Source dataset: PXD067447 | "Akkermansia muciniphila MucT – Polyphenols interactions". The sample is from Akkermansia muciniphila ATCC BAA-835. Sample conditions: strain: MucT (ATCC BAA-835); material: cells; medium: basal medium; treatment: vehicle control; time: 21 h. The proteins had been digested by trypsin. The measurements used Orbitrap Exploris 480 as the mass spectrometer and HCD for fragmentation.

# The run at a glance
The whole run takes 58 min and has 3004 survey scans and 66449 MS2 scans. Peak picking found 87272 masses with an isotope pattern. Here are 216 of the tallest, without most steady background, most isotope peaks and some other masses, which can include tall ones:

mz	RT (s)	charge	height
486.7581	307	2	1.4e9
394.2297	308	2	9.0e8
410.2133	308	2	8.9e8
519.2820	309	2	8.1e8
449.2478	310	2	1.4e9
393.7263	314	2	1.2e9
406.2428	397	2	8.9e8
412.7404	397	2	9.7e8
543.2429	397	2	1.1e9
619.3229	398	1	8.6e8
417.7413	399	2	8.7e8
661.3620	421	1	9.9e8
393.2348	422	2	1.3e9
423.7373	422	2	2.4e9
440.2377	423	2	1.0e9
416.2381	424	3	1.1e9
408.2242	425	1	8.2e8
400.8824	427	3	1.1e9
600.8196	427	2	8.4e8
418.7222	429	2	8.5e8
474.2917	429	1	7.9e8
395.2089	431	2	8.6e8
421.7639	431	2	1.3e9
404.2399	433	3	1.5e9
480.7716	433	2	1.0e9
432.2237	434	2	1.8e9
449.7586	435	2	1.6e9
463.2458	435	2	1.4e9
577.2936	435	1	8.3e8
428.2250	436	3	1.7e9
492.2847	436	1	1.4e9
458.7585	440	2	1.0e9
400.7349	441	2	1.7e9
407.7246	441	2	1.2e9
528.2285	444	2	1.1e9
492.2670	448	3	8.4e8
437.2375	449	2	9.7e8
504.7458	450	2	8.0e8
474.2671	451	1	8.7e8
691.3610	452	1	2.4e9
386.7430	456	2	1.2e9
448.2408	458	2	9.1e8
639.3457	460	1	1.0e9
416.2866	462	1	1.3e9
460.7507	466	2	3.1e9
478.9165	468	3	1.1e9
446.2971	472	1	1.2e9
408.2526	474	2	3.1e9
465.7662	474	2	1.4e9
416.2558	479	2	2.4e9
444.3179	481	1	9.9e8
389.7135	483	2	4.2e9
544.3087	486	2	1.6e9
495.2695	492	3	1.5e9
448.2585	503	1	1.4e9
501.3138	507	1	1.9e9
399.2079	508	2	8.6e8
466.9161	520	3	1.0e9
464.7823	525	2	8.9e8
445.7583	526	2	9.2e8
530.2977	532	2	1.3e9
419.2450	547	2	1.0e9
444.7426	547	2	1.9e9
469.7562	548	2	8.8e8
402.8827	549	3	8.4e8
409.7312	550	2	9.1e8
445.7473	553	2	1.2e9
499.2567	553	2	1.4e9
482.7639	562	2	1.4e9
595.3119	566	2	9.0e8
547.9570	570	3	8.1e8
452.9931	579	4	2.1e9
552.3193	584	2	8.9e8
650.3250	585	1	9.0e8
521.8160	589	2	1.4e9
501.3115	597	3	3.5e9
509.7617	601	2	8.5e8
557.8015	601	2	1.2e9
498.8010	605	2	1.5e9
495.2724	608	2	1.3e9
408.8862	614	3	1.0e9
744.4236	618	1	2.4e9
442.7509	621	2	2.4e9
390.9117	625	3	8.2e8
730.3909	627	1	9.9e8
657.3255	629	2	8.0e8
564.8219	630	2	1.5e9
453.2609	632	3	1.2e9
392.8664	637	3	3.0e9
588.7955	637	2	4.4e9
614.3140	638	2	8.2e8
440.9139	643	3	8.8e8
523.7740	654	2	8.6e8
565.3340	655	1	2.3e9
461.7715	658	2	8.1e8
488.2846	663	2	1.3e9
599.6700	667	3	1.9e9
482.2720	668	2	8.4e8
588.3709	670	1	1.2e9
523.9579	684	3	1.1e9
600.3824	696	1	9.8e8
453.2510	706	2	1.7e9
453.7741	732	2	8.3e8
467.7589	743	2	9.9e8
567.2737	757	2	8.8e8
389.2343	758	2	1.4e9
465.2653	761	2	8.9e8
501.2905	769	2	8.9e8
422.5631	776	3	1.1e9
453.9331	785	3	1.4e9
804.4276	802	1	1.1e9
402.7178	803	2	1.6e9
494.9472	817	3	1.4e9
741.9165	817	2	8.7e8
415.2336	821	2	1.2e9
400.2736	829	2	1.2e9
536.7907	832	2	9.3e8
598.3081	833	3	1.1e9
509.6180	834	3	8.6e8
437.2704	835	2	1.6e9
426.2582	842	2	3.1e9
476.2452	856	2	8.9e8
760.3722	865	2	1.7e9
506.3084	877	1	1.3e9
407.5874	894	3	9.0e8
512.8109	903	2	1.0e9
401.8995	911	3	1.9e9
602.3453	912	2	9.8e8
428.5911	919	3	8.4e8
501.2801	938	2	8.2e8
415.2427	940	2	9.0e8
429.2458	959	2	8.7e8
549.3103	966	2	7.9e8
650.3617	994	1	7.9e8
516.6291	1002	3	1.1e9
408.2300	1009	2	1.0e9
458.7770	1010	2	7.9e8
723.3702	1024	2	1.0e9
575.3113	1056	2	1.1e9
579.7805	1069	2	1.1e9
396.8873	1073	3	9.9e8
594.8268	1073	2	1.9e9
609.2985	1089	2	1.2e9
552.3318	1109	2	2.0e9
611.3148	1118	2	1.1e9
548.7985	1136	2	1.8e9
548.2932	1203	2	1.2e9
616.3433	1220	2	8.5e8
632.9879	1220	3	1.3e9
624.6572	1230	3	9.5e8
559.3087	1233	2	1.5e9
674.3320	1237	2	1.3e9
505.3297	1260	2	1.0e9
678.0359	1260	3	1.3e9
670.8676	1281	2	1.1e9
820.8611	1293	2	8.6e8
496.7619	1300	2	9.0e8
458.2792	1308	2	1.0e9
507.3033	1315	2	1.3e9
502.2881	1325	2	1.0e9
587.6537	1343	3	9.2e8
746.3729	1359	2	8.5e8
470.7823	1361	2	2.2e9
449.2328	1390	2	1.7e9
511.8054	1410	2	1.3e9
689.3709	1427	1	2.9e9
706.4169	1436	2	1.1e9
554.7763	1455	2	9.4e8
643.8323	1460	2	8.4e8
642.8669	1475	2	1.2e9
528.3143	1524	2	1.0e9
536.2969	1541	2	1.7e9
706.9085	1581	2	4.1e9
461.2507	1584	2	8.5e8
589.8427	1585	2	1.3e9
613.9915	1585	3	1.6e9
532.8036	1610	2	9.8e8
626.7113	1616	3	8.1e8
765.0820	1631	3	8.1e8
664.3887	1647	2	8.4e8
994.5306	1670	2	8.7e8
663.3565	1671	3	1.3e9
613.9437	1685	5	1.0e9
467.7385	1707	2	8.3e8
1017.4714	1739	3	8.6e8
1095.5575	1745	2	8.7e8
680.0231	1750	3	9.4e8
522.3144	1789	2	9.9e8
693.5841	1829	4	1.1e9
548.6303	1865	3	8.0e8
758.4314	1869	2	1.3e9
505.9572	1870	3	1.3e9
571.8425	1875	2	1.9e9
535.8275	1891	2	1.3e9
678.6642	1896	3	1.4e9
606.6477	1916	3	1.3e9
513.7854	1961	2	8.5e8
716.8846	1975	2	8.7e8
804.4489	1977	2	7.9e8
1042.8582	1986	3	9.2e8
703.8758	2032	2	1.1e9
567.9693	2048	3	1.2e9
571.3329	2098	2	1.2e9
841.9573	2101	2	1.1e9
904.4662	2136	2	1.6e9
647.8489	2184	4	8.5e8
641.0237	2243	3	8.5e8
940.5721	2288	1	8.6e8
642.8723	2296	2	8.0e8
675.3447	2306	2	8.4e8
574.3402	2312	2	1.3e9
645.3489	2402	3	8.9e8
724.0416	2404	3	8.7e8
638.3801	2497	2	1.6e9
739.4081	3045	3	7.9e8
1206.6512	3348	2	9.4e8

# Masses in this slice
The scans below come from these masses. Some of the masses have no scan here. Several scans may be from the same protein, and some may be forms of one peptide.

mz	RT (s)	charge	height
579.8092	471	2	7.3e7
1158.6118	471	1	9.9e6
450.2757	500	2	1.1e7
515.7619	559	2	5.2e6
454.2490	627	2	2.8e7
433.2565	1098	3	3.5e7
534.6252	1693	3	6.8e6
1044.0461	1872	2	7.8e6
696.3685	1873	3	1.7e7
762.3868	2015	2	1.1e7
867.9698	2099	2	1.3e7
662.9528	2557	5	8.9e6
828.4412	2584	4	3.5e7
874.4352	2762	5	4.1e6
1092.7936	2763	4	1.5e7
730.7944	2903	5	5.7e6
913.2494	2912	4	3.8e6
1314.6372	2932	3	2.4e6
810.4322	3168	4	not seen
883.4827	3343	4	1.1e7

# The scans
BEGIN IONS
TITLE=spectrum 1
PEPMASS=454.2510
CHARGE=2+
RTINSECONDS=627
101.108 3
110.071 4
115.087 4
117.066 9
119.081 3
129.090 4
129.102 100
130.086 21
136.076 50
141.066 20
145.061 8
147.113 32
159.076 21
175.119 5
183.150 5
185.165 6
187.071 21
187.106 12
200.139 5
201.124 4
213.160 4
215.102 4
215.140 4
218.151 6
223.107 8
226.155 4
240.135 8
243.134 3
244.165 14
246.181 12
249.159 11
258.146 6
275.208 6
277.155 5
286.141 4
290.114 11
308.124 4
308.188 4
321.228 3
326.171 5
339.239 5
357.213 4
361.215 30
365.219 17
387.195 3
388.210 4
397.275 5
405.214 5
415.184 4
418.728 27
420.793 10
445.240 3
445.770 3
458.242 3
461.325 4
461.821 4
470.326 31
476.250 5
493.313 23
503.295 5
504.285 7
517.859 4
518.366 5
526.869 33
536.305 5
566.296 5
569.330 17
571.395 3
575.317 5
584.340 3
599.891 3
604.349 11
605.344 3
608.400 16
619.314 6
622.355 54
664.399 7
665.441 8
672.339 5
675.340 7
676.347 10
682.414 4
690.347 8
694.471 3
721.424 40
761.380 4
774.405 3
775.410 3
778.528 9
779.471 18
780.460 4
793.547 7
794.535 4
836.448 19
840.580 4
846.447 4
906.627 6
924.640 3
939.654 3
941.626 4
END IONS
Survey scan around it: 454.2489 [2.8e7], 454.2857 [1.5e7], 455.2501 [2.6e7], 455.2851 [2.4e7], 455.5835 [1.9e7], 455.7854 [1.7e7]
Peak annotations: y1 = 147.113; y2 = 218.151; y3 = 365.219; y4 = 493.313; y5 = 622.355; y6 = 721.424; y6²⁺ = 361.215; y7 = 836.448; y7²⁺ = 418.728; b2 = 187.071; b3 = 286.141; b4 = 415.184; b6 = 690.347; b7 = 761.380; y1-H2O = 129.102; y1-NH3 = 130.086; y2-H2O = 200.139; y2-NH3 = 201.124; y5-H2O = 604.349; b6-H2O = 672.339; a2 = 159.076; a3 = 258.146; p-H2O²⁺ = 445.240; VEK internal = 357.213; EKF internal = 405.214; EKFA internal = 476.250; VEKF internal = 504.285; imm(K) = 101.108
Assignment: ADVEKFAK
Confidence in the match: 0.90
From: site-specific DNA-methyltransferase (adenine-specific) (Amuc_1915, B2UNL2)
Another precursor seems to contribute: KPLPVEPK, 2+, precursor 454.28. Ions: b2 = 226.155; y2 = 244.165; b3 = 339.239; y5 = 569.330; b6 = 664.399; y6 = 682.414; y7 = 779.471

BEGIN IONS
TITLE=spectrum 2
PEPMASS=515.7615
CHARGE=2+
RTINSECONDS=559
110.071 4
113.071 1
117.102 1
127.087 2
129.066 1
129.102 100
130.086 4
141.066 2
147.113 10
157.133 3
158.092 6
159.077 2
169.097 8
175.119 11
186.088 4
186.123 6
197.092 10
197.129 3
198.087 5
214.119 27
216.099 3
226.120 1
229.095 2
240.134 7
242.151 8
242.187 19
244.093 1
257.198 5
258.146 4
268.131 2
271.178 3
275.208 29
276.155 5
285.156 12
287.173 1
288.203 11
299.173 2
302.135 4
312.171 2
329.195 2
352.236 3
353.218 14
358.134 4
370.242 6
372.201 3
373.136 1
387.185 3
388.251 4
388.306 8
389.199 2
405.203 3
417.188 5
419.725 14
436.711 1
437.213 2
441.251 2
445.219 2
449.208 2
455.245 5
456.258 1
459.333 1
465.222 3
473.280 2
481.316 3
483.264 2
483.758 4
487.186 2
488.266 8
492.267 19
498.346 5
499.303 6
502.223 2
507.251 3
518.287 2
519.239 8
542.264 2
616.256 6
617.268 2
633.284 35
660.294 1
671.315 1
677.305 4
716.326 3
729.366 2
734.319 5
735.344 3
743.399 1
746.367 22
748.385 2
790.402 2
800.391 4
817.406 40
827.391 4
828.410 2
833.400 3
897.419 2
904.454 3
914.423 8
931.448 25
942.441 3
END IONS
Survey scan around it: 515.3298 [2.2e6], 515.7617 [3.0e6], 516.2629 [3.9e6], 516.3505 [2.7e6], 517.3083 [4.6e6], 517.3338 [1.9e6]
Peak annotations: y1 = 147.113; y2 = 276.155; y4 = 519.239; y5 = 633.284; y6 = 746.367; y7 = 817.406; y8 = 931.448; b2 = 214.119; b3 = 285.156; y1-H2O = 129.102; y1-NH3 = 130.086; y2-H2O = 258.146; y3-H2O = 387.185; y5-NH3 = 616.256; y8-NH3 = 914.423; b2-NH3 = 197.092; b3-NH3 = 268.131; a2 = 186.123; p-NH3²⁺ = 507.251; NAL internal = 299.173; NNE internal = 358.134; NEE internal = 373.136
Assignment: VNALNNEEK
Confidence in the match: 0.99
From: site-specific DNA-methyltransferase (adenine-specific) (Amuc_1915, B2UNL2)

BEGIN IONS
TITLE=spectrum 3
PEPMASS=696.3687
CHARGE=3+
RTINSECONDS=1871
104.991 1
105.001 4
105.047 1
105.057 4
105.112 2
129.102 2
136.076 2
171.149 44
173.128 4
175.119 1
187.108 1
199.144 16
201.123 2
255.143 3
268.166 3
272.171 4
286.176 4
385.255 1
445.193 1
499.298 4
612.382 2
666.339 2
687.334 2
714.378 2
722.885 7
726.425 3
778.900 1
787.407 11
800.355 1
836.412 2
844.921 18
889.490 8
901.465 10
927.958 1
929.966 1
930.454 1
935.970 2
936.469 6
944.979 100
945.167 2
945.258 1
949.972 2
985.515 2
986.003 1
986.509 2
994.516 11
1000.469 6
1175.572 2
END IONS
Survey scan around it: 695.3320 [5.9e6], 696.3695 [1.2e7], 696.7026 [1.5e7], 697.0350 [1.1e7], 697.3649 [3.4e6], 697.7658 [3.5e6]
Peak annotations: y1 = 175.119; y2 = 272.171; y3 = 385.255; y4 = 499.298; y5 = 612.382; y6 = 726.425; y7 = 889.490; y10 = 1175.572; y11²⁺ = 666.339; y12²⁺ = 722.885; y13²⁺ = 787.407; y14²⁺ = 844.921; y15²⁺ = 901.465; y16²⁺ = 944.979; y17²⁺ = 994.516; b2 = 199.144; b3 = 286.176; y2-NH3 = 255.143; y8-H2O = 986.509; y12-NH3²⁺ = 714.378; y13-NH3²⁺ = 778.900; y14-NH3²⁺ = 836.412; y16-H2O²⁺ = 935.970; y16-NH3²⁺ = 936.469; y17-H2O²⁺ = 985.515; y17-NH3²⁺ = 986.003; b3-H2O = 268.166; a2 = 171.149; SL-CO internal = 173.128; VS internal = 187.108; SL internal = 201.123; SLDE internal = 445.193; imm(Y) = 136.076
Assignment: VVSLDEIRGNDYNLNIPR
Confidence in the match: 0.99
From: site-specific DNA-methyltransferase (adenine-specific) (Amuc_1915, B2UNL2)

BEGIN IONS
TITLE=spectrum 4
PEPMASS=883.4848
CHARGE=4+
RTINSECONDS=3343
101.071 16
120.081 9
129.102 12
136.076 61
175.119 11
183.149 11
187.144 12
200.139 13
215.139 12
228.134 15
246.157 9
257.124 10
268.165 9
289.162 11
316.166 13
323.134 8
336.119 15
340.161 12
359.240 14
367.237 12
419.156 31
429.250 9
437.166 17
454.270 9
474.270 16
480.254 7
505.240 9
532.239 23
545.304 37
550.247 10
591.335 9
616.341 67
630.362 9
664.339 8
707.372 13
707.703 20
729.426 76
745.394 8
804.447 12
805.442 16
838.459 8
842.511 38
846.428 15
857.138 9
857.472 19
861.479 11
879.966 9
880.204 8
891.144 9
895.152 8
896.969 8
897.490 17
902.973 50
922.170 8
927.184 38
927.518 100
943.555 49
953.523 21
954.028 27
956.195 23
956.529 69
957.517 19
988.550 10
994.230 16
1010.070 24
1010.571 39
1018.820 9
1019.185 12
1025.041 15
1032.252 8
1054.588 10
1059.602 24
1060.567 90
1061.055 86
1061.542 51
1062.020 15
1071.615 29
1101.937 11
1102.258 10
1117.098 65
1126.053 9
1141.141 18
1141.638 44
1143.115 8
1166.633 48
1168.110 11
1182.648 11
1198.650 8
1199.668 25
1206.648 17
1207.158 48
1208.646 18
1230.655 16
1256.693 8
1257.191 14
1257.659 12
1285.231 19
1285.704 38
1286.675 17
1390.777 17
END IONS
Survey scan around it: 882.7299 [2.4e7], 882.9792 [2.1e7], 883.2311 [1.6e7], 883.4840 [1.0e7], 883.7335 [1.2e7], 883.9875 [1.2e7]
Peak annotations: y1 = 175.119; y2 = 246.157; y3 = 359.240; y4 = 474.270; y5 = 545.304; y6 = 616.341; y7 = 729.426; y8 = 842.511; y9 = 943.555; y10 = 1071.615; y11 = 1199.668; b4 = 429.250; b15²⁺ = 846.428; b16²⁺ = 902.973; b18²⁺ = 1025.041; b19²⁺ = 1060.567; b19³⁺ = 707.372; b20²⁺ = 1117.098; b21²⁺ = 1166.633; b22²⁺ = 1230.655; y10-NH3 = 1054.588; y11-NH3 = 1182.648; y11-H2O²⁺ = 591.335; PFA internal = 316.166; imm(Q) = 101.071; imm(F) = 120.081; b19³⁺+i = 707.703
Assignment: DGKKQEVQDGWIGHIIPFALVQQTLLAADLAR
Confidence in the match: 0.99
From: site-specific DNA-methyltransferase (adenine-specific) (Amuc_1915, B2UNL2)

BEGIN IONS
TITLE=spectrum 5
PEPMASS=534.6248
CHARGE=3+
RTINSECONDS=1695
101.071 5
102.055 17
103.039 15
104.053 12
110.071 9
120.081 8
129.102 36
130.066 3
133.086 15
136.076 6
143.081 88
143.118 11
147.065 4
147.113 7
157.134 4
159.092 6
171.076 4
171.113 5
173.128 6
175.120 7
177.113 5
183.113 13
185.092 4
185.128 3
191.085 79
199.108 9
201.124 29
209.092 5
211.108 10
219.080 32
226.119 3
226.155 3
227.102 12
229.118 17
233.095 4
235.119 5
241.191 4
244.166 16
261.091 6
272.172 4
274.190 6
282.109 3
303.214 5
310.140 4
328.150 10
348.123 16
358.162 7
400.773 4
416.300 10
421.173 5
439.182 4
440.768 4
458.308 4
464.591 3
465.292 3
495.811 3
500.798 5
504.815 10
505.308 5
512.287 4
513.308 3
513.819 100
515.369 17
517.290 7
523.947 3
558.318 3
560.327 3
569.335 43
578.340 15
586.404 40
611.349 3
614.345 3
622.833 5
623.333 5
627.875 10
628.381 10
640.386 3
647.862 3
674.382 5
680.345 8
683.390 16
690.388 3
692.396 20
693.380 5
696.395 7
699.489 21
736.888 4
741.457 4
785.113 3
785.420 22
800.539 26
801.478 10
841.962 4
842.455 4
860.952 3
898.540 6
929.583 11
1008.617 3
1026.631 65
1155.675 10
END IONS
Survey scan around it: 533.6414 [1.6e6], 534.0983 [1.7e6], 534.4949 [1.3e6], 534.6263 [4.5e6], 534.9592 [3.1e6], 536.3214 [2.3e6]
Peak annotations: y1 = 147.113; y2 = 303.214; y3 = 416.300; y4 = 515.369; y5 = 586.404; y6 = 699.489; y7 = 800.539; y7²⁺ = 400.773; y8 = 929.583; y8²⁺ = 465.292; y9 = 1026.631; y9²⁺ = 513.819; y10 = 1155.675; y10²⁺ = 578.340; y11²⁺ = 627.875; y12²⁺ = 692.396; b2 = 219.080; b3 = 348.123; y1-H2O = 129.102; y9-H2O = 1008.617; y9-H2O²⁺ = 504.815; y9-NH3²⁺ = 505.308; y10-H2O²⁺ = 569.335; y12-H2O²⁺ = 683.390; a2 = 191.085; AV-CO internal = 143.118; LA-CO internal = 157.134; AV internal = 171.113; LA internal = 185.128; EP-CO internal = 199.108; EV-CO internal = 201.124; EP-H2O internal = 209.092; EV-H2O internal = 211.108; EP internal = 227.102; EV internal = 229.118; ME-CO internal = 233.095; ME internal = 261.091; PET-H2O internal = 310.140; PET internal = 328.150; EVE internal = 358.162; imm(E) = 102.055; imm(M) = 104.053; y11²⁺+i = 628.381
Assignment: SMEVEPETLAVLRK
Confidence in the match: 0.99
From: site-specific DNA-methyltransferase (adenine-specific) (Amuc_1915, B2UNL2)

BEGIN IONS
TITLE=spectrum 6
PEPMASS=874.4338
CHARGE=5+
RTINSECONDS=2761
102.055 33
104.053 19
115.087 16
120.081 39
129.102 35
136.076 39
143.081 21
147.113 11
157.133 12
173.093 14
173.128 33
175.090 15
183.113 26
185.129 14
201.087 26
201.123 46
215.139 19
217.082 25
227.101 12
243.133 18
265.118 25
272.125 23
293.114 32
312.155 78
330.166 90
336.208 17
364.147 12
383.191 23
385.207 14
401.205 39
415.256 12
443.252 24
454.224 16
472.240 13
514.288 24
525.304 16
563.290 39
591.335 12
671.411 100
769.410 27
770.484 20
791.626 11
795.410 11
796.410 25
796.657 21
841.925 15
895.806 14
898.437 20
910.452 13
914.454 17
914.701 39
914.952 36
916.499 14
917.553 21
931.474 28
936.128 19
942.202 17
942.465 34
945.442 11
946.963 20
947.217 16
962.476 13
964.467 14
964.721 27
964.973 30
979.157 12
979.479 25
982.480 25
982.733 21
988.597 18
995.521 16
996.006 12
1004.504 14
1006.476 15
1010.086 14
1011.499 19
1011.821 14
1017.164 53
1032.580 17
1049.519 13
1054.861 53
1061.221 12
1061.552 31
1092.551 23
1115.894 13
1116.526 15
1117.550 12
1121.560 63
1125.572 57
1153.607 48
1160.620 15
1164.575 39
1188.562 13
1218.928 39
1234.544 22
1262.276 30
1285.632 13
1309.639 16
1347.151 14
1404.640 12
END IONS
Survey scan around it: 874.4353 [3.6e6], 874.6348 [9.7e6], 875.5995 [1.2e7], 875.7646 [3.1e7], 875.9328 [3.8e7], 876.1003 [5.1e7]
Peak annotations: y1 = 147.113; y6 = 671.411; y6²⁺ = 336.208; y7 = 770.484; y8 = 917.553; y9 = 988.597; y11 = 1160.620; y17²⁺ = 931.474; y18²⁺ = 995.521; y24²⁺ = 1347.151; y24³⁺ = 898.437; y25³⁺ = 936.128; y26³⁺ = 979.157; y27³⁺ = 1017.164; y28³⁺ = 1054.861; y29³⁺ = 1092.551; y30³⁺ = 1121.560; y31³⁺ = 1164.575; y32³⁺ = 1218.928; y34³⁺ = 1285.632; b2 = 201.123; b3 = 330.166; b4 = 443.252; b5 = 514.288; b9 = 1006.476; y1-H2O = 129.102; b2-H2O = 183.113; b3-H2O = 312.155; a2 = 173.128; a4 = 415.256; AA-CO internal = 115.087; AA internal = 143.081; LA-CO internal = 157.133; AE-CO internal = 173.093; LA internal = 185.129; AE internal = 201.087; EL-CO internal = 215.139; SE internal = 217.082; EL internal = 243.133; EY-CO internal = 265.118; AAE internal = 272.125; EY internal = 293.114; ELAA internal = 385.207; SELA internal = 401.205; PKEVA internal = 525.304; imm(E) = 102.055; imm(F) = 120.081; imm(Y) = 136.076
Assignment: LSELAAEYESLLNELSEEDKDKPFVNDEGDAFVPKEVAK
Confidence in the match: 0.99
From: site-specific DNA-methyltransferase (adenine-specific) (Amuc_1915, B2UNL2)

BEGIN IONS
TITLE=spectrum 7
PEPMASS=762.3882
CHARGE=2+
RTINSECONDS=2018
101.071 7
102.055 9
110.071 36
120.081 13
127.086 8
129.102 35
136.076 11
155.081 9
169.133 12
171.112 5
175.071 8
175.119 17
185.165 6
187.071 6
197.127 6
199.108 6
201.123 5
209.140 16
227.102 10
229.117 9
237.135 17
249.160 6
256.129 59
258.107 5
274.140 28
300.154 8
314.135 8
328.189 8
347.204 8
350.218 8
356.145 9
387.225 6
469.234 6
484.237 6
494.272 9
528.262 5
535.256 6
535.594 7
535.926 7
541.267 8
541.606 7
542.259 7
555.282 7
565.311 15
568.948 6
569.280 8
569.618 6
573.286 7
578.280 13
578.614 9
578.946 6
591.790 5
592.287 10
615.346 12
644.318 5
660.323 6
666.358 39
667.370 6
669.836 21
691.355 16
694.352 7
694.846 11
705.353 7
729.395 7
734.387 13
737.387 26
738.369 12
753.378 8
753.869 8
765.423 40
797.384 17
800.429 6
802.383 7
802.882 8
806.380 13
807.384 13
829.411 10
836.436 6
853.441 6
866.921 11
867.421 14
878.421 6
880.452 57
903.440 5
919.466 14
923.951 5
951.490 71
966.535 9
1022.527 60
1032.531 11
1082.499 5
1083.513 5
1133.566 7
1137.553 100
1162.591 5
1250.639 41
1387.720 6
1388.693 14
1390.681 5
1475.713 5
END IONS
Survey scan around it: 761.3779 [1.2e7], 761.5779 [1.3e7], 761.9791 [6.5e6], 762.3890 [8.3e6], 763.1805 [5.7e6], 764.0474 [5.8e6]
Peak annotations: y1 = 175.119; y3 = 347.204; y4 = 494.272; y5 = 565.311; y6 = 666.358; y7 = 765.423; y8 = 880.452; y9 = 951.490; y10 = 1022.527; y11 = 1137.553; y11²⁺ = 569.280; y12 = 1250.639; b2 = 175.071; b3 = 274.140; b4 = 387.225; b6 = 573.286; b3-H2O = 256.129; b5-H2O = 484.237; b6-H2O = 555.282; p-H2O²⁺ = 753.378; p-NH3²⁺ = 753.869; DA internal = 187.071; VT internal = 201.123; LD internal = 229.117; DAA internal = 258.107; LDA internal = 300.154; VLD internal = 328.189; imm(F) = 120.081
Assignment: SSVLDAADVTAFTAR
Confidence in the match: 0.99
From: site-specific DNA-methyltransferase (adenine-specific) (Amuc_1915, B2UNL2)
Another precursor seems to contribute: HVIVHEDDHVHLGDQLTEGPVSPEEILDVCGKER, 5+, precursor 761.18. Ions: b2 = 237.135; b3 = 350.218; y5 = 592.287; y6 = 691.355; y7 = 806.380; y8 = 919.466; b9 = 1082.499

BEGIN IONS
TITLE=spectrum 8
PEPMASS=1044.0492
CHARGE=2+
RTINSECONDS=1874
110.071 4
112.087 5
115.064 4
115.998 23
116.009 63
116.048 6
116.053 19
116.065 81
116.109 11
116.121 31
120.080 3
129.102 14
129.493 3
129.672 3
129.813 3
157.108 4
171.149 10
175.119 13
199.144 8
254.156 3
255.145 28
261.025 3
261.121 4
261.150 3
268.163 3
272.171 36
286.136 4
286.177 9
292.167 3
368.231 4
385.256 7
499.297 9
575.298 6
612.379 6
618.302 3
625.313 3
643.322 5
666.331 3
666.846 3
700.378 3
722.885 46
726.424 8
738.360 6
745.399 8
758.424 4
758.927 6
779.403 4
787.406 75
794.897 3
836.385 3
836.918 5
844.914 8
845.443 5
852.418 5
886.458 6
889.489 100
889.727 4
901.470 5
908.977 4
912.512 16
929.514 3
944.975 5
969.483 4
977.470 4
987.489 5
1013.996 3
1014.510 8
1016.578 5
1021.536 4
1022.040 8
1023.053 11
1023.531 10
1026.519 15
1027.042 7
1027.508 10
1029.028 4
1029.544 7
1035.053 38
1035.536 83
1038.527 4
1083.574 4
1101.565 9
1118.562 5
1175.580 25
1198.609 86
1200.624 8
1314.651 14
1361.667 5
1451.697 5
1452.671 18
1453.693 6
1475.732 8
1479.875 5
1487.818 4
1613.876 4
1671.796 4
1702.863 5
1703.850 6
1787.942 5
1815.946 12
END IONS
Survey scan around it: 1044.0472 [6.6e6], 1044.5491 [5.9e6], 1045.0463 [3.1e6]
The same neutral mass as scan 3, in a different charge state and at about the same time. The peaks in common include scan 3's y6, y7, y10, y12²⁺, y13²⁺, y14²⁺, y15²⁺ and y16²⁺.
Peak annotations: y1 = 175.119; y2 = 272.171; y3 = 385.256; y4 = 499.297; y5 = 612.379; y6 = 726.424; y7 = 889.489; y9 = 1118.562; y10 = 1175.580; y12²⁺ = 722.885; y13²⁺ = 787.406; y14²⁺ = 844.914; y15²⁺ = 901.470; y16²⁺ = 944.975; b2 = 199.144; b3 = 286.177; b6 = 643.322; b8 = 912.512; b10 = 1083.574; b11 = 1198.609; b12 = 1361.667; b13 = 1475.732; b13²⁺ = 738.360; b14²⁺ = 794.897; b15 = 1702.863; b16 = 1815.946; y1-H2O = 157.108; y2-NH3 = 255.145; y3-NH3 = 368.231; y8-NH3 = 987.489; y11-NH3 = 1314.651; y14-NH3 = 1671.796; b3-H2O = 268.163; b6-H2O = 625.313; a2 = 171.149; p-H2O²⁺ = 1035.053; p-NH3²⁺ = 1035.536; imm(R-NH3) = 112.087
Assignment: VVSLDEIRGNDYNLNIPR
Confidence in the match: 0.99
From: site-specific DNA-methyltransferase (adenine-specific) (Amuc_1915, B2UNL2)

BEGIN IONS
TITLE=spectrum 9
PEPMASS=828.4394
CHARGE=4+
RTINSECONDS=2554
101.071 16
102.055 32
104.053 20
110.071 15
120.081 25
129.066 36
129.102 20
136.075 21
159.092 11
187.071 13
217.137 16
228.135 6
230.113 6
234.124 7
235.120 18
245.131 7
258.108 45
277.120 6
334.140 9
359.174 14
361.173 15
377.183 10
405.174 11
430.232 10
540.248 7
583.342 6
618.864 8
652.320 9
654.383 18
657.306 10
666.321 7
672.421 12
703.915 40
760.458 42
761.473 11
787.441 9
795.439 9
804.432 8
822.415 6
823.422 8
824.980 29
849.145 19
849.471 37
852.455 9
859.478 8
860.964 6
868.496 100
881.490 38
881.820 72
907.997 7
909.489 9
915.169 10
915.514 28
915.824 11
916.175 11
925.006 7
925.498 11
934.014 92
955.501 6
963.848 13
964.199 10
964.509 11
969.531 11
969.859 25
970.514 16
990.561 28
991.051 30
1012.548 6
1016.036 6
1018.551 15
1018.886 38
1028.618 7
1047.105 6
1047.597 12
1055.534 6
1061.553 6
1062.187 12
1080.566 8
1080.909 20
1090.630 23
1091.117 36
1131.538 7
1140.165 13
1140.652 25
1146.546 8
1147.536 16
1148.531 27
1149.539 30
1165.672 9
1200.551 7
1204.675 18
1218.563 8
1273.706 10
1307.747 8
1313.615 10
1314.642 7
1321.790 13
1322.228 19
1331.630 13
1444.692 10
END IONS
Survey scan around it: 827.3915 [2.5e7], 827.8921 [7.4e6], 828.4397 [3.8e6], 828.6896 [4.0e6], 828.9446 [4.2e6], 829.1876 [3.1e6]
Peak annotations: y5 = 672.421; y6 = 787.441; y8 = 1028.618; y9 = 1165.672; y9²⁺ = 583.342; y10²⁺ = 618.864; y11 = 1307.747; y11²⁺ = 654.383; y12²⁺ = 703.915; y13²⁺ = 760.458; y14²⁺ = 824.980; y15²⁺ = 868.496; y16²⁺ = 934.014; y17²⁺ = 990.561; y18²⁺ = 1047.105; y19²⁺ = 1090.630; y20²⁺ = 1140.165; y21²⁺ = 1204.675; y22³⁺ = 849.145; y23³⁺ = 881.490; y24³⁺ = 915.169; y25³⁺ = 969.531; y26³⁺ = 1018.551; y27³⁺ = 1061.553; y28³⁺ = 1080.566; b2 = 129.066; b3 = 258.108; b4 = 405.174; b11 = 1218.563; b12 = 1331.630; b12²⁺ = 666.321; b13 = 1444.692; b28³⁺ = 1055.534; y1-H2O = 129.102; y15-H2O²⁺ = 859.478; y16-H2O²⁺ = 925.006; y16-NH3²⁺ = 925.498; b11-H2O = 1200.551; b12-H2O = 1313.615; b12-H2O²⁺ = 657.306; a2 = 101.071; a3 = 230.113; a4 = 377.183; GE internal = 187.071; LM-CO internal = 217.137; PH internal = 235.120; LM internal = 245.131; EF internal = 277.120; GEF internal = 334.140; imm(E) = 102.055; imm(M) = 104.053; imm(H) = 110.071; imm(F) = 120.081; imm(Y) = 136.075; y22³⁺+i = 849.471; y23³⁺+i = 881.820; y25³⁺+i = 969.859; y26³⁺+i = 1018.886; y28³⁺+i = 1080.909
Assignment: AGEFYTPHEVSLLMSEIVAAHLKDRQQIK
Confidence in the match: 0.99
From: site-specific DNA-methyltransferase (adenine-specific) (Amuc_1915, B2UNL2)

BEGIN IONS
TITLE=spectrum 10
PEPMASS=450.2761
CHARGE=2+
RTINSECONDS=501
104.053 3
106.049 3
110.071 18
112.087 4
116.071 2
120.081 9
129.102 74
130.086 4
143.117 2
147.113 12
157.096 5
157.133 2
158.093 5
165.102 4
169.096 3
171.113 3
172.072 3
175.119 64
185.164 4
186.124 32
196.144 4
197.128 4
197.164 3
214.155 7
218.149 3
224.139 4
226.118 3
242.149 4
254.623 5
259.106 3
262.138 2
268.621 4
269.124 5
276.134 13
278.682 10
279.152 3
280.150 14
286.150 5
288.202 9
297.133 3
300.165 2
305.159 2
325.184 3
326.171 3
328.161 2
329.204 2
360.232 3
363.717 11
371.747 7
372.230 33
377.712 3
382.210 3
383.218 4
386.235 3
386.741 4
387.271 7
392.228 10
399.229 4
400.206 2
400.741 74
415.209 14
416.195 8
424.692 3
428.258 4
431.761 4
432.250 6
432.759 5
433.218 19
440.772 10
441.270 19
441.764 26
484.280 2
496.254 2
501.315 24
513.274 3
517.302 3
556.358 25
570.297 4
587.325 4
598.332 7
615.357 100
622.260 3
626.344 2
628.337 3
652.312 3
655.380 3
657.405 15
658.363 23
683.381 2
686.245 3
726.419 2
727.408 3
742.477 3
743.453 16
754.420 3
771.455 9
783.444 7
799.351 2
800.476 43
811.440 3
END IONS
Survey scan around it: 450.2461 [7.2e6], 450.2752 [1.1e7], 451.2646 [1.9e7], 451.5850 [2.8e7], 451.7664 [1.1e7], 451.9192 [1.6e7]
Peak annotations: y1 = 175.119; y2 = 288.202; y3 = 387.271; y4 = 501.315; y5 = 615.357; y6 = 743.453; y6²⁺ = 372.230; y7 = 800.476; y7²⁺ = 400.741; b2 = 157.096; b5 = 513.274; y1-NH3 = 158.093; y5-NH3 = 598.332; y6-NH3 = 726.419; y6-NH3²⁺ = 363.717; y7-NH3 = 783.444; y7-NH3²⁺ = 392.228; b4-NH3 = 382.210; b5-NH3 = 496.254; a2 = 129.102; p-H2O²⁺ = 441.270; p-NH3²⁺ = 441.764; GK internal = 186.124; GKN internal = 300.165; NNV internal = 328.161; imm(R-NH3) = 112.087
Assignment: VGKNNVLR
Confidence in the match: 0.99
From: site-specific DNA-methyltransferase (adenine-specific) (Amuc_1915, B2UNL2)

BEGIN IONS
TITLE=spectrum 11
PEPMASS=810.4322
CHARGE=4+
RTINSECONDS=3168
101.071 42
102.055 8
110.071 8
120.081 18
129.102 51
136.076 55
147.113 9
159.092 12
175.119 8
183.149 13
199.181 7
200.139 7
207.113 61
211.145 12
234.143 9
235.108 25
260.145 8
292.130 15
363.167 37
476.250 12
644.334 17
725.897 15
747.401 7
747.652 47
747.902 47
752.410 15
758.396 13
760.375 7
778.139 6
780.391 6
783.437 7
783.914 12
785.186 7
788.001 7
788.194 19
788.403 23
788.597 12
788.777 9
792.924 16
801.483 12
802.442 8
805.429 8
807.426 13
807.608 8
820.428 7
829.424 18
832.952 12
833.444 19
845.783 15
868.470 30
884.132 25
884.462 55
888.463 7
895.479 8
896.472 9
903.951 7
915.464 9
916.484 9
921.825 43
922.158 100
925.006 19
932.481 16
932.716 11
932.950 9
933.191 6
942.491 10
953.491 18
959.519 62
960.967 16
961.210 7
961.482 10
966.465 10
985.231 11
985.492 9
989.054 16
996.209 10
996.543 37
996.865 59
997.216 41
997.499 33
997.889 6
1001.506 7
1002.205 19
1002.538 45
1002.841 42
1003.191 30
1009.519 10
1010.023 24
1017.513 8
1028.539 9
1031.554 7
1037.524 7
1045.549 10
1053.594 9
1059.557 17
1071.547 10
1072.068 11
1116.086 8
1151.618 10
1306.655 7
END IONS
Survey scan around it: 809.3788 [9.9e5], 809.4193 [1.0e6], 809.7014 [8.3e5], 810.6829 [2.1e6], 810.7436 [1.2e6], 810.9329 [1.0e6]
Peak annotations: y1 = 147.113; y2 = 234.143; y13²⁺ = 725.897; y15²⁺ = 832.952; y16²⁺ = 868.470; y17²⁺ = 925.006; y18²⁺ = 989.054; y22³⁺ = 845.783; y23³⁺ = 884.132; y24³⁺ = 921.825; y25³⁺ = 959.519; y26³⁺ = 1002.205; b2 = 235.108; b3 = 363.167; b4 = 476.250; b26³⁺ = 1002.538; y1-H2O = 129.102; y17-NH3²⁺ = 916.484; b16-H2O²⁺ = 942.491; a2 = 207.113; imm(Q) = 101.071; imm(E) = 102.055; imm(F) = 120.081; imm(Y) = 136.076; imm(W) = 159.092; y23³⁺+i = 884.462; y24³⁺+i = 922.158
Assignment: AYQLLDDEWKKIAVDLEIIRTEGFASSK
Confidence in the match: 0.90
From: site-specific DNA-methyltransferase (adenine-specific) (Amuc_1915, B2UNL2)

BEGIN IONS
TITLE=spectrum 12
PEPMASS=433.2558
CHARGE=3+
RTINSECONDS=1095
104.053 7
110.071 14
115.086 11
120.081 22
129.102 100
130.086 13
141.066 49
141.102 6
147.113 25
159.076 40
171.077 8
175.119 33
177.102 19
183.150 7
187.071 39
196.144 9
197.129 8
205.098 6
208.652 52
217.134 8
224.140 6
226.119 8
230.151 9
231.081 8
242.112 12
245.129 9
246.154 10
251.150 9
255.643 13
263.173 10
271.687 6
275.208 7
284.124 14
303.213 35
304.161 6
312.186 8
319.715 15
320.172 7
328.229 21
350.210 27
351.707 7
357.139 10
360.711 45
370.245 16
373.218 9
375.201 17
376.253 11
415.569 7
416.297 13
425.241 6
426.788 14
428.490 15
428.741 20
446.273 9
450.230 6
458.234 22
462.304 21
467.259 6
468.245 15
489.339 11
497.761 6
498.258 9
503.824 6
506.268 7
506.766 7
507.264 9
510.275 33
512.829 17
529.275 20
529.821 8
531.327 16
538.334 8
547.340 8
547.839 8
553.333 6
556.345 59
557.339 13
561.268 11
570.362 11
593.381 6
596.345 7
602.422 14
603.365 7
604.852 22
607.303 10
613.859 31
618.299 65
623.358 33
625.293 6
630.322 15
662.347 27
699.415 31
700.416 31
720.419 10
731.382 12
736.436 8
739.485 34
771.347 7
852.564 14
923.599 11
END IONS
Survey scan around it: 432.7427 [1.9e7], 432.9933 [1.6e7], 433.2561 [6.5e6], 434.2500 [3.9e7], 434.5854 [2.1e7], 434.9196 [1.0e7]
Peak annotations: y1 = 147.113; y2 = 275.208; y3 = 376.253; y4 = 489.339; y5 = 602.422; y6 = 739.485; y6²⁺ = 370.245; y7 = 852.564; y7²⁺ = 426.788; y8 = 923.599; y8²⁺ = 462.304; y9²⁺ = 512.829; y10²⁺ = 556.345; y11²⁺ = 613.859; b2 = 187.071; y1-H2O = 129.102; y1-NH3 = 130.086; y9-H2O²⁺ = 503.824; y10-H2O²⁺ = 547.340; y11-H2O²⁺ = 604.852; b4-H2O = 357.139; a2 = 159.076; imm(H) = 110.071; y10-H2O²⁺+i = 547.839
Assignment: ADSTALHLLTKK
Confidence in the match: 0.99
From: site-specific DNA-methyltransferase (adenine-specific) (Amuc_1915, B2UNL2)
Another precursor seems to contribute: KAKEILGWEAR, 3+, precursor 434.25. Ions: y1 = 175.119; y2 = 246.154; y3 = 375.201; b5 = 570.362; y5 = 618.299; y6 = 731.382

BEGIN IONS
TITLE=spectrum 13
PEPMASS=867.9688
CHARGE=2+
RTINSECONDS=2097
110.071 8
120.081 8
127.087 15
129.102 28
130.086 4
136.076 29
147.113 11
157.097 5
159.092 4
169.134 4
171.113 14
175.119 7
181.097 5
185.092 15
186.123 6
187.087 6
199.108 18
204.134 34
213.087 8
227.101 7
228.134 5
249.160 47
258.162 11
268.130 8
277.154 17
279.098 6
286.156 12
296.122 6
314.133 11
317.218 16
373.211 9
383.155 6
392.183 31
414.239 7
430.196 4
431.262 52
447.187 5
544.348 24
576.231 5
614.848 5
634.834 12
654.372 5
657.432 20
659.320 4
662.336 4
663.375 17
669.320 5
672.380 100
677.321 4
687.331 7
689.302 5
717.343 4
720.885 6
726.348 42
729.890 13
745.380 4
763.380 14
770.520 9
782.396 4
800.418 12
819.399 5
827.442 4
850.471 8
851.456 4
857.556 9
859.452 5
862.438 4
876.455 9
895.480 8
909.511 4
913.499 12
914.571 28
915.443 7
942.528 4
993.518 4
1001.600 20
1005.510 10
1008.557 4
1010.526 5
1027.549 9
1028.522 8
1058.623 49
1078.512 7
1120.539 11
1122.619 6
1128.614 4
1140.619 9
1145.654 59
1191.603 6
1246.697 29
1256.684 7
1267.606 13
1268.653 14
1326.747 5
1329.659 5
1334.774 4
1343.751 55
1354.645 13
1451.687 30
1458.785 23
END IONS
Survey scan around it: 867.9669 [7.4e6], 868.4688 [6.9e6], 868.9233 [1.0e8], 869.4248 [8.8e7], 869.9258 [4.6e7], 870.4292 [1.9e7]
Peak annotations: y1 = 147.113; y2 = 204.134; y3 = 317.218; y4 = 431.262; y5 = 544.348; y6 = 657.432; y7 = 770.520; y8 = 857.556; y9 = 914.571; y10 = 1001.600; y11 = 1058.623; y12 = 1145.654; y13 = 1246.697; y14 = 1343.751; y14²⁺ = 672.380; y15 = 1458.785; y15²⁺ = 729.890; b2 = 277.154; b3 = 392.183; b6 = 677.321; b11 = 1078.512; b12 = 1191.603; y1-H2O = 129.102; y1-NH3 = 130.086; y2-H2O = 186.123; y4-NH3 = 414.239; y12-NH3 = 1128.614; y13-H2O²⁺ = 614.848; y14-NH3 = 1326.747; y14-H2O²⁺ = 663.375; y15-H2O²⁺ = 720.885; a2 = 249.160; p-NH3²⁺ = 859.452; IG internal = 171.113; PT-H2O internal = 181.097; DP-CO internal = 185.092; PT internal = 199.108; DP internal = 213.087; IN internal = 228.134; YD internal = 279.098; DPT-H2O internal = 296.122; DPT internal = 314.133; PTSGS internal = 430.196; imm(Y) = 136.076
Assignment: IYDPTSGSGSLLINIGK
Confidence in the match: 0.99
From: site-specific DNA-methyltransferase (adenine-specific) (Amuc_1915, B2UNL2)
Another precursor seems to contribute: VWPSFDEITTSTPEK, 2+, precursor 868.92. Ions: b2 = 286.156; y3 = 373.211; y6 = 662.336; y7 = 763.380; y9 = 1005.510; y10 = 1120.539; y11 = 1267.606; y12 = 1354.645; y13 = 1451.687

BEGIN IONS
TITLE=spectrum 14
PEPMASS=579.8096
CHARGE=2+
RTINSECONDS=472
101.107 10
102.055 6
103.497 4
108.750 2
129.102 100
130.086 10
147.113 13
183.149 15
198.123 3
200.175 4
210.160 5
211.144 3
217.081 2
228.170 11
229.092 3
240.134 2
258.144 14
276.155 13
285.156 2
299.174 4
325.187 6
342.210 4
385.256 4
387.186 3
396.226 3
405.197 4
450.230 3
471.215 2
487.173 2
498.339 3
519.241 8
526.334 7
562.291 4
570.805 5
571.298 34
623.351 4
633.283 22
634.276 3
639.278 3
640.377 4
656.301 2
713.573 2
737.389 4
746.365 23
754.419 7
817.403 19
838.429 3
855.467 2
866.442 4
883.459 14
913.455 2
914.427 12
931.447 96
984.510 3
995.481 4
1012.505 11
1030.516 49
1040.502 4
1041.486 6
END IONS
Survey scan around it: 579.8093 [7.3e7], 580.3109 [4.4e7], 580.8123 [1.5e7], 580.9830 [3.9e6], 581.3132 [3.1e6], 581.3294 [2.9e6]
Against scan 2, this peptide measures about 128.10 Da heavier. The peaks in common include scan 2's y1, y2, y4, y5, y6, y7 and y8. Moved by the same mass: scan 2's b2 to 342.210 (b3 here).
Peak annotations: y1 = 147.113; y2 = 276.155; y3 = 405.197; y4 = 519.241; y5 = 633.283; y6 = 746.365; y7 = 817.403; y8 = 931.447; y9 = 1030.516; b2 = 228.170; b3 = 342.210; b5 = 526.334; b6 = 640.377; b7 = 754.419; b8 = 883.459; b9 = 1012.505; y1-H2O = 129.102; y1-NH3 = 130.086; y2-H2O = 258.144; y3-H2O = 387.186; y8-NH3 = 914.427; b2-H2O = 210.160; b2-NH3 = 211.144; b3-NH3 = 325.187; b4-NH3 = 396.226; b6-NH3 = 623.351; b7-NH3 = 737.389; b8-NH3 = 866.442; b9-NH3 = 995.481; a1 = 101.107; a2 = 200.175; a5 = 498.339; a8 = 855.467; a9 = 984.510; p-H2O²⁺ = 570.805; p-NH3²⁺ = 571.298; NN internal = 229.092; VNA internal = 285.156; imm(E) = 102.055
Assignment: KVNALNNEEK
Confidence in the match: 0.99
From: site-specific DNA-methyltransferase (adenine-specific) (Amuc_1915, B2UNL2)

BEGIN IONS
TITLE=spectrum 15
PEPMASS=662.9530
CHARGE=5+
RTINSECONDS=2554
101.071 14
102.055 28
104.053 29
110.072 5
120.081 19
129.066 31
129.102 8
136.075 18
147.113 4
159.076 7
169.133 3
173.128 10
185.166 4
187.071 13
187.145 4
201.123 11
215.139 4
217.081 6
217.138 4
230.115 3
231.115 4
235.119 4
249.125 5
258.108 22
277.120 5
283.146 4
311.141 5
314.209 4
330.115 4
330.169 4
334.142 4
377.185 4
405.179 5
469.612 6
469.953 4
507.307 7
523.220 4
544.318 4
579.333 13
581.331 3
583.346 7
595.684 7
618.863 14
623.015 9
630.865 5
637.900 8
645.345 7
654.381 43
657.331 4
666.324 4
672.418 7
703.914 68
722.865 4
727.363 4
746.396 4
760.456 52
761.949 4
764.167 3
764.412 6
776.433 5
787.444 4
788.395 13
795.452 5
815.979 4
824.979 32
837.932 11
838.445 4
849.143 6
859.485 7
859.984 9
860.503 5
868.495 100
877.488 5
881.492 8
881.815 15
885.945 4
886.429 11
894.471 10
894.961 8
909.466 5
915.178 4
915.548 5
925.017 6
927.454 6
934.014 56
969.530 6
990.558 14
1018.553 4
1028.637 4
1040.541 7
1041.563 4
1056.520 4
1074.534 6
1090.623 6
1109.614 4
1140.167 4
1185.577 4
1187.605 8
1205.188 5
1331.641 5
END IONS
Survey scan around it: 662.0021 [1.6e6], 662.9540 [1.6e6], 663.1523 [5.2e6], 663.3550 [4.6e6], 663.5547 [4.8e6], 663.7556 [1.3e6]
The same neutral mass as scan 9, at another charge and at about the same time. The peaks in common include scan 9's y17²⁺, y19²⁺, y20²⁺, y22³⁺, y23³⁺, y24³⁺, y25³⁺ and y26³⁺.
Peak annotations: y1 = 147.113; y5 = 672.418; y6 = 787.444; y7 = 915.548; y8 = 1028.637; y9²⁺ = 583.346; y10²⁺ = 618.863; y11²⁺ = 654.381; y12²⁺ = 703.914; y12³⁺ = 469.612; y13²⁺ = 760.456; y13³⁺ = 507.307; y14²⁺ = 824.979; y15²⁺ = 868.495; y15³⁺ = 579.333; y16²⁺ = 934.014; y16³⁺ = 623.015; y17²⁺ = 990.558; y19²⁺ = 1090.623; y20²⁺ = 1140.167; y22³⁺ = 849.143; y23³⁺ = 881.492; y24³⁺ = 915.178; y25³⁺ = 969.530; y26³⁺ = 1018.553; b2 = 129.066; b3 = 258.108; b4 = 405.179; b12 = 1331.641; b12²⁺ = 666.324; b13²⁺ = 722.865; b14²⁺ = 788.395; y1-H2O = 129.102; y14-H2O²⁺ = 815.979; y15-H2O²⁺ = 859.485; y15-NH3²⁺ = 859.984; y16-H2O²⁺ = 925.017; a2 = 101.071; a3 = 230.115; a4 = 377.185; GE-CO internal = 159.076; SL-CO internal = 173.128; GE internal = 187.071; SL internal = 201.123; SE internal = 217.081; PH internal = 235.119; EF-CO internal = 249.125; EF internal = 277.120; FY-CO internal = 283.146; FY internal = 311.141; SLL internal = 314.209; SEI internal = 330.169; GEF internal = 334.142; imm(E) = 102.055; imm(M) = 104.053; imm(H) = 110.072; imm(F) = 120.081; imm(Y) = 136.075
Assignment: AGEFYTPHEVSLLMSEIVAAHLKDRQQIK
Confidence in the match: 0.99
From: site-specific DNA-methyltransferase (adenine-specific) (Amuc_1915, B2UNL2)

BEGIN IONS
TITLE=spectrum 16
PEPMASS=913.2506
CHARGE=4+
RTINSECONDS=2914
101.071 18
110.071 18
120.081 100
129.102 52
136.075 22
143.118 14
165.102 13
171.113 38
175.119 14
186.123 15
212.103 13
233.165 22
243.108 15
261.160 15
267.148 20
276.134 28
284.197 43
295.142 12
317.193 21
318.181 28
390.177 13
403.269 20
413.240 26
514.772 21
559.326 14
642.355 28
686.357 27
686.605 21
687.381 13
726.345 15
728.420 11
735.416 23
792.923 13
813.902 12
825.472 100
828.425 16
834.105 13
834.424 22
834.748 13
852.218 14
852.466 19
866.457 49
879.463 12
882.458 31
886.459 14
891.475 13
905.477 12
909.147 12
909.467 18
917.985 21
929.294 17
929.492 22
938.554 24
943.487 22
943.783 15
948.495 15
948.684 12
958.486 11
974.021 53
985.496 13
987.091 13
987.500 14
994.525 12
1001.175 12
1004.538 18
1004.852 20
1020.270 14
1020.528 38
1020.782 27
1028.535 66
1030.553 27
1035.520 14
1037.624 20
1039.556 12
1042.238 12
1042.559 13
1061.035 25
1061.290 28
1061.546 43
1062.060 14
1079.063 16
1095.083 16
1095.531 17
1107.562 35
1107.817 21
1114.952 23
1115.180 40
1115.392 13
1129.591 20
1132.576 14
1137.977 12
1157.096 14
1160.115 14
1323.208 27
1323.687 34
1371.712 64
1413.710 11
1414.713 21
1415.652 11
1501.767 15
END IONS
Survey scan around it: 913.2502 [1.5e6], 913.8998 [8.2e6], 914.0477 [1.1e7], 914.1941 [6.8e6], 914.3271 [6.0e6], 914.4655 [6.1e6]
Peak annotations: y1 = 175.119; y6 = 728.420; y7 = 825.472; y7²⁺ = 413.240; y8 = 938.554; y9 = 1037.624; b2 = 186.123; b15²⁺ = 879.463; b16²⁺ = 943.487; b22³⁺ = 834.105; b27³⁺ = 1020.528; b28³⁺ = 1039.556; b3-H2O²⁺ = 120.081; b14-H2O²⁺ = 813.902; imm(H) = 110.071; imm(Y) = 136.075
Assignment: GKADYAFLLHDLYHLKPDGIMTIVLPHGVLFR
Confidence in the match: 0.90
From: site-specific DNA-methyltransferase (adenine-specific) (Amuc_1915, B2UNL2)

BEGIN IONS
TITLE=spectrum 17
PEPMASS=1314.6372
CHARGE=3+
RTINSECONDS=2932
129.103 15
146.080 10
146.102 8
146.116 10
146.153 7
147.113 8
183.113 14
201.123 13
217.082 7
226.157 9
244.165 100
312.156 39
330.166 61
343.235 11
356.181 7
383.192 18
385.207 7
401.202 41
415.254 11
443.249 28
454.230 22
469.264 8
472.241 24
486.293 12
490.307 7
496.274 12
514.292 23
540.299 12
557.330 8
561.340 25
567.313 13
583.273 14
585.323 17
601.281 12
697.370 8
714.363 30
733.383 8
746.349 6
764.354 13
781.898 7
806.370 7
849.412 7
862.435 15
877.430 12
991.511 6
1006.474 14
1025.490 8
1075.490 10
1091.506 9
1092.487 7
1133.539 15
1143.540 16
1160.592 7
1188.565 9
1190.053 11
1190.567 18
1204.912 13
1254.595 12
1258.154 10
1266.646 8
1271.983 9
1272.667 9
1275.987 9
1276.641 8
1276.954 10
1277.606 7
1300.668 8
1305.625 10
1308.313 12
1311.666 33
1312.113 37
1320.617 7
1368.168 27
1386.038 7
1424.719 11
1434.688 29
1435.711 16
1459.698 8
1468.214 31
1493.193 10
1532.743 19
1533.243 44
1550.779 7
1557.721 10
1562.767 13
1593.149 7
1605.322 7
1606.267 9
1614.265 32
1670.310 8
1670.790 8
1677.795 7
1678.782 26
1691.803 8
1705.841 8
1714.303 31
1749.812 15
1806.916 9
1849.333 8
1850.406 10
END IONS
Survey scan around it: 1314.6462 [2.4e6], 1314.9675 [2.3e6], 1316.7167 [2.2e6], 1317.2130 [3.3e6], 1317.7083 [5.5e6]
Peak annotations: y1 = 147.113; y2 = 244.165; y3 = 343.235; y4 = 490.307; y5 = 561.340; y7 = 733.383; y8 = 862.435; y10 = 1091.506; y11 = 1190.567; y13 = 1434.688; y14²⁺ = 781.898; y15 = 1677.795; y18²⁺ = 1025.490; y20²⁺ = 1133.539; y22²⁺ = 1254.595; y24²⁺ = 1368.168; y26²⁺ = 1468.214; y27²⁺ = 1532.743; y28²⁺ = 1614.265; y29²⁺ = 1678.782; y30²⁺ = 1714.303; y31²⁺ = 1749.812; b2 = 201.123; b3 = 330.166; b4 = 443.249; b5 = 514.292; b6 = 585.323; b7 = 714.363; b8 = 877.430; b9 = 1006.474; b14 = 1562.767; b21²⁺ = 1190.053; y1-H2O = 129.103; y2-H2O = 226.157; y12-NH3 = 1320.617; y26-NH3²⁺ = 1459.698; b2-H2O = 183.113; b3-H2O = 312.156; b5-H2O = 496.274; b6-H2O = 567.313; b10-H2O = 1075.490; b11-H2O = 1188.565; a4 = 415.254; a5 = 486.293; a6 = 557.330; p-H2O³⁺ = 1308.313; SE internal = 217.082; ELAA internal = 385.207; SELA internal = 401.202; y27²⁺+i = 1533.243
Assignment: LSELAAEYESLLNELSEEDKDKPFVNDEGDAFVPK at M+1
Confidence in the match: 0.99
From: site-specific DNA-methyltransferase (adenine-specific) (Amuc_1915, B2UNL2)

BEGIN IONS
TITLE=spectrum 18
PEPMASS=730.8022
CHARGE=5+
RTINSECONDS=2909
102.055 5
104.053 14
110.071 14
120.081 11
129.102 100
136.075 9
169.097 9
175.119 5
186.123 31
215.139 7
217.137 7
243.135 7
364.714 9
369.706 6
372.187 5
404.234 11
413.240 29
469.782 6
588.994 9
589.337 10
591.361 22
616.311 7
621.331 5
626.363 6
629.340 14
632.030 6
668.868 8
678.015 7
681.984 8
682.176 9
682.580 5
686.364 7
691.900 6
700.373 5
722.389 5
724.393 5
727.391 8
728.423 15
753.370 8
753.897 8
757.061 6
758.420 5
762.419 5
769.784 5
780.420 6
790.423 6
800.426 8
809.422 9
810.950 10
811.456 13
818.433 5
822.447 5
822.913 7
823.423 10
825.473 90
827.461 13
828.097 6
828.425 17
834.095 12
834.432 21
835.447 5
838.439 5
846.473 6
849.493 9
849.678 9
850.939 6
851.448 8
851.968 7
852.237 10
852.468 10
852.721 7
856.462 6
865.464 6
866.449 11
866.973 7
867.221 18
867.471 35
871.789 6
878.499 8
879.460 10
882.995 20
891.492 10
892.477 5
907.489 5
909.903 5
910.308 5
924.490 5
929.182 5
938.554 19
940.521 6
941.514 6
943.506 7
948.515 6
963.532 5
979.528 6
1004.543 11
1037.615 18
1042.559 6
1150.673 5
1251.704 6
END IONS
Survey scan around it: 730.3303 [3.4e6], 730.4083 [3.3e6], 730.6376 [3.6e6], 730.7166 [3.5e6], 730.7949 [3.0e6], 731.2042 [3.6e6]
Same neutral mass as scan 16, at another charge and at about the same time. Recurring here: that scan's b16²⁺, b22³⁺, y1, y6, y7, y7²⁺, y8 and y9.
Peak annotations: y1 = 175.119; y5 = 591.361; y6 = 728.423; y6²⁺ = 364.714; y7 = 825.473; y7²⁺ = 413.240; y8 = 938.554; y8²⁺ = 469.782; y9 = 1037.615; y12²⁺ = 691.900; y16²⁺ = 882.995; y16³⁺ = 588.994; b2 = 186.123; b4 = 372.187; b7 = 753.370; b8 = 866.449; b9 = 979.528; b11²⁺ = 616.311; b14²⁺ = 822.913; b15²⁺ = 879.460; b16²⁺ = 943.506; b16³⁺ = 629.340; b21³⁺ = 800.426; b22³⁺ = 834.095; b23³⁺ = 871.789; b2-NH3 = 169.097; b3-H2O²⁺ = 120.081; p-NH3⁵⁺ = 727.391; TI internal = 215.139; imm(M) = 104.053; imm(H) = 110.071; imm(Y) = 136.075; b22³⁺+i = 834.432
Assignment: GKADYAFLLHDLYHLKPDGIMTIVLPHGVLFR
Confidence in the match: 0.99
From: site-specific DNA-methyltransferase (adenine-specific) (Amuc_1915, B2UNL2)

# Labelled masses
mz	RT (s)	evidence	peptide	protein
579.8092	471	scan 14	KVNALNNEEK	site-specific DNA-methyltransferase (adenine-specific) (B2UNL2)
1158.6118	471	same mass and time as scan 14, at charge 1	KVNALNNEEK	site-specific DNA-methyltransferase (adenine-specific) (B2UNL2)
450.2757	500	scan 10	VGKNNVLR	site-specific DNA-methyltransferase (adenine-specific) (B2UNL2)
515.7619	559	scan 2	VNALNNEEK	site-specific DNA-methyltransferase (adenine-specific) (B2UNL2)
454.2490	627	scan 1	ADVEKFAK	site-specific DNA-methyltransferase (adenine-specific) (B2UNL2)
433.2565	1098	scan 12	ADSTALHLLTKK	site-specific DNA-methyltransferase (adenine-specific) (B2UNL2)
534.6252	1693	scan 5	SMEVEPETLAVLRK	site-specific DNA-methyltransferase (adenine-specific) (B2UNL2)
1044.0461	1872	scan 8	VVSLDEIRGNDYNLNIPR	site-specific DNA-methyltransferase (adenine-specific) (B2UNL2)
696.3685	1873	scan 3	VVSLDEIRGNDYNLNIPR	site-specific DNA-methyltransferase (adenine-specific) (B2UNL2)
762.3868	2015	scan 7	SSVLDAADVTAFTAR	site-specific DNA-methyltransferase (adenine-specific) (B2UNL2)
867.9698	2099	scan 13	IYDPTSGSGSLLINIGK	site-specific DNA-methyltransferase (adenine-specific) (B2UNL2)
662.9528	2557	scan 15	AGEFYTPHEVSLLMSEIVAAHLKDRQQIK	site-specific DNA-methyltransferase (adenine-specific) (B2UNL2)
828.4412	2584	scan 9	AGEFYTPHEVSLLMSEIVAAHLKDRQQIK	site-specific DNA-methyltransferase (adenine-specific) (B2UNL2)
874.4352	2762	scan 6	LSELAAEYESLLNELSEEDKDKPFVNDEGDAFVPKEVAK	site-specific DNA-methyltransferase (adenine-specific) (B2UNL2)
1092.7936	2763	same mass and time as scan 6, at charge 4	LSELAAEYESLLNELSEEDKDKPFVNDEGDAFVPKEVAK	site-specific DNA-methyltransferase (adenine-specific) (B2UNL2)
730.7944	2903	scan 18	GKADYAFLLHDLYHLKPDGIMTIVLPHGVLFR	site-specific DNA-methyltransferase (adenine-specific) (B2UNL2)
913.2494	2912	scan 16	GKADYAFLLHDLYHLKPDGIMTIVLPHGVLFR	site-specific DNA-methyltransferase (adenine-specific) (B2UNL2)
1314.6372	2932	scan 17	LSELAAEYESLLNELSEEDKDKPFVNDEGDAFVPK at M+1	site-specific DNA-methyltransferase (adenine-specific) (B2UNL2)
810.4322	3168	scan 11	AYQLLDDEWKKIAVDLEIIRTEGFASSK	site-specific DNA-methyltransferase (adenine-specific) (B2UNL2)
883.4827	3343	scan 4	DGKKQEVQDGWIGHIIPFALVQQTLLAADLAR	site-specific DNA-methyltransferase (adenine-specific) (B2UNL2)

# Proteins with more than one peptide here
- Scans 1, 2, 3, 4, 5, 6, 7, 8, 9, 10, 11, 12, 13, 14, 15, 16, 17 and 18: 15 peptides of site-specific DNA-methyltransferase (adenine-specific) (Amuc_1915, B2UNL2). These scans cover residues 184-229, 331-362, 423-430, 445-470, 531-545, 596-623, 635-666, 674-712, 716-738 and 746-757 of its 853 residues.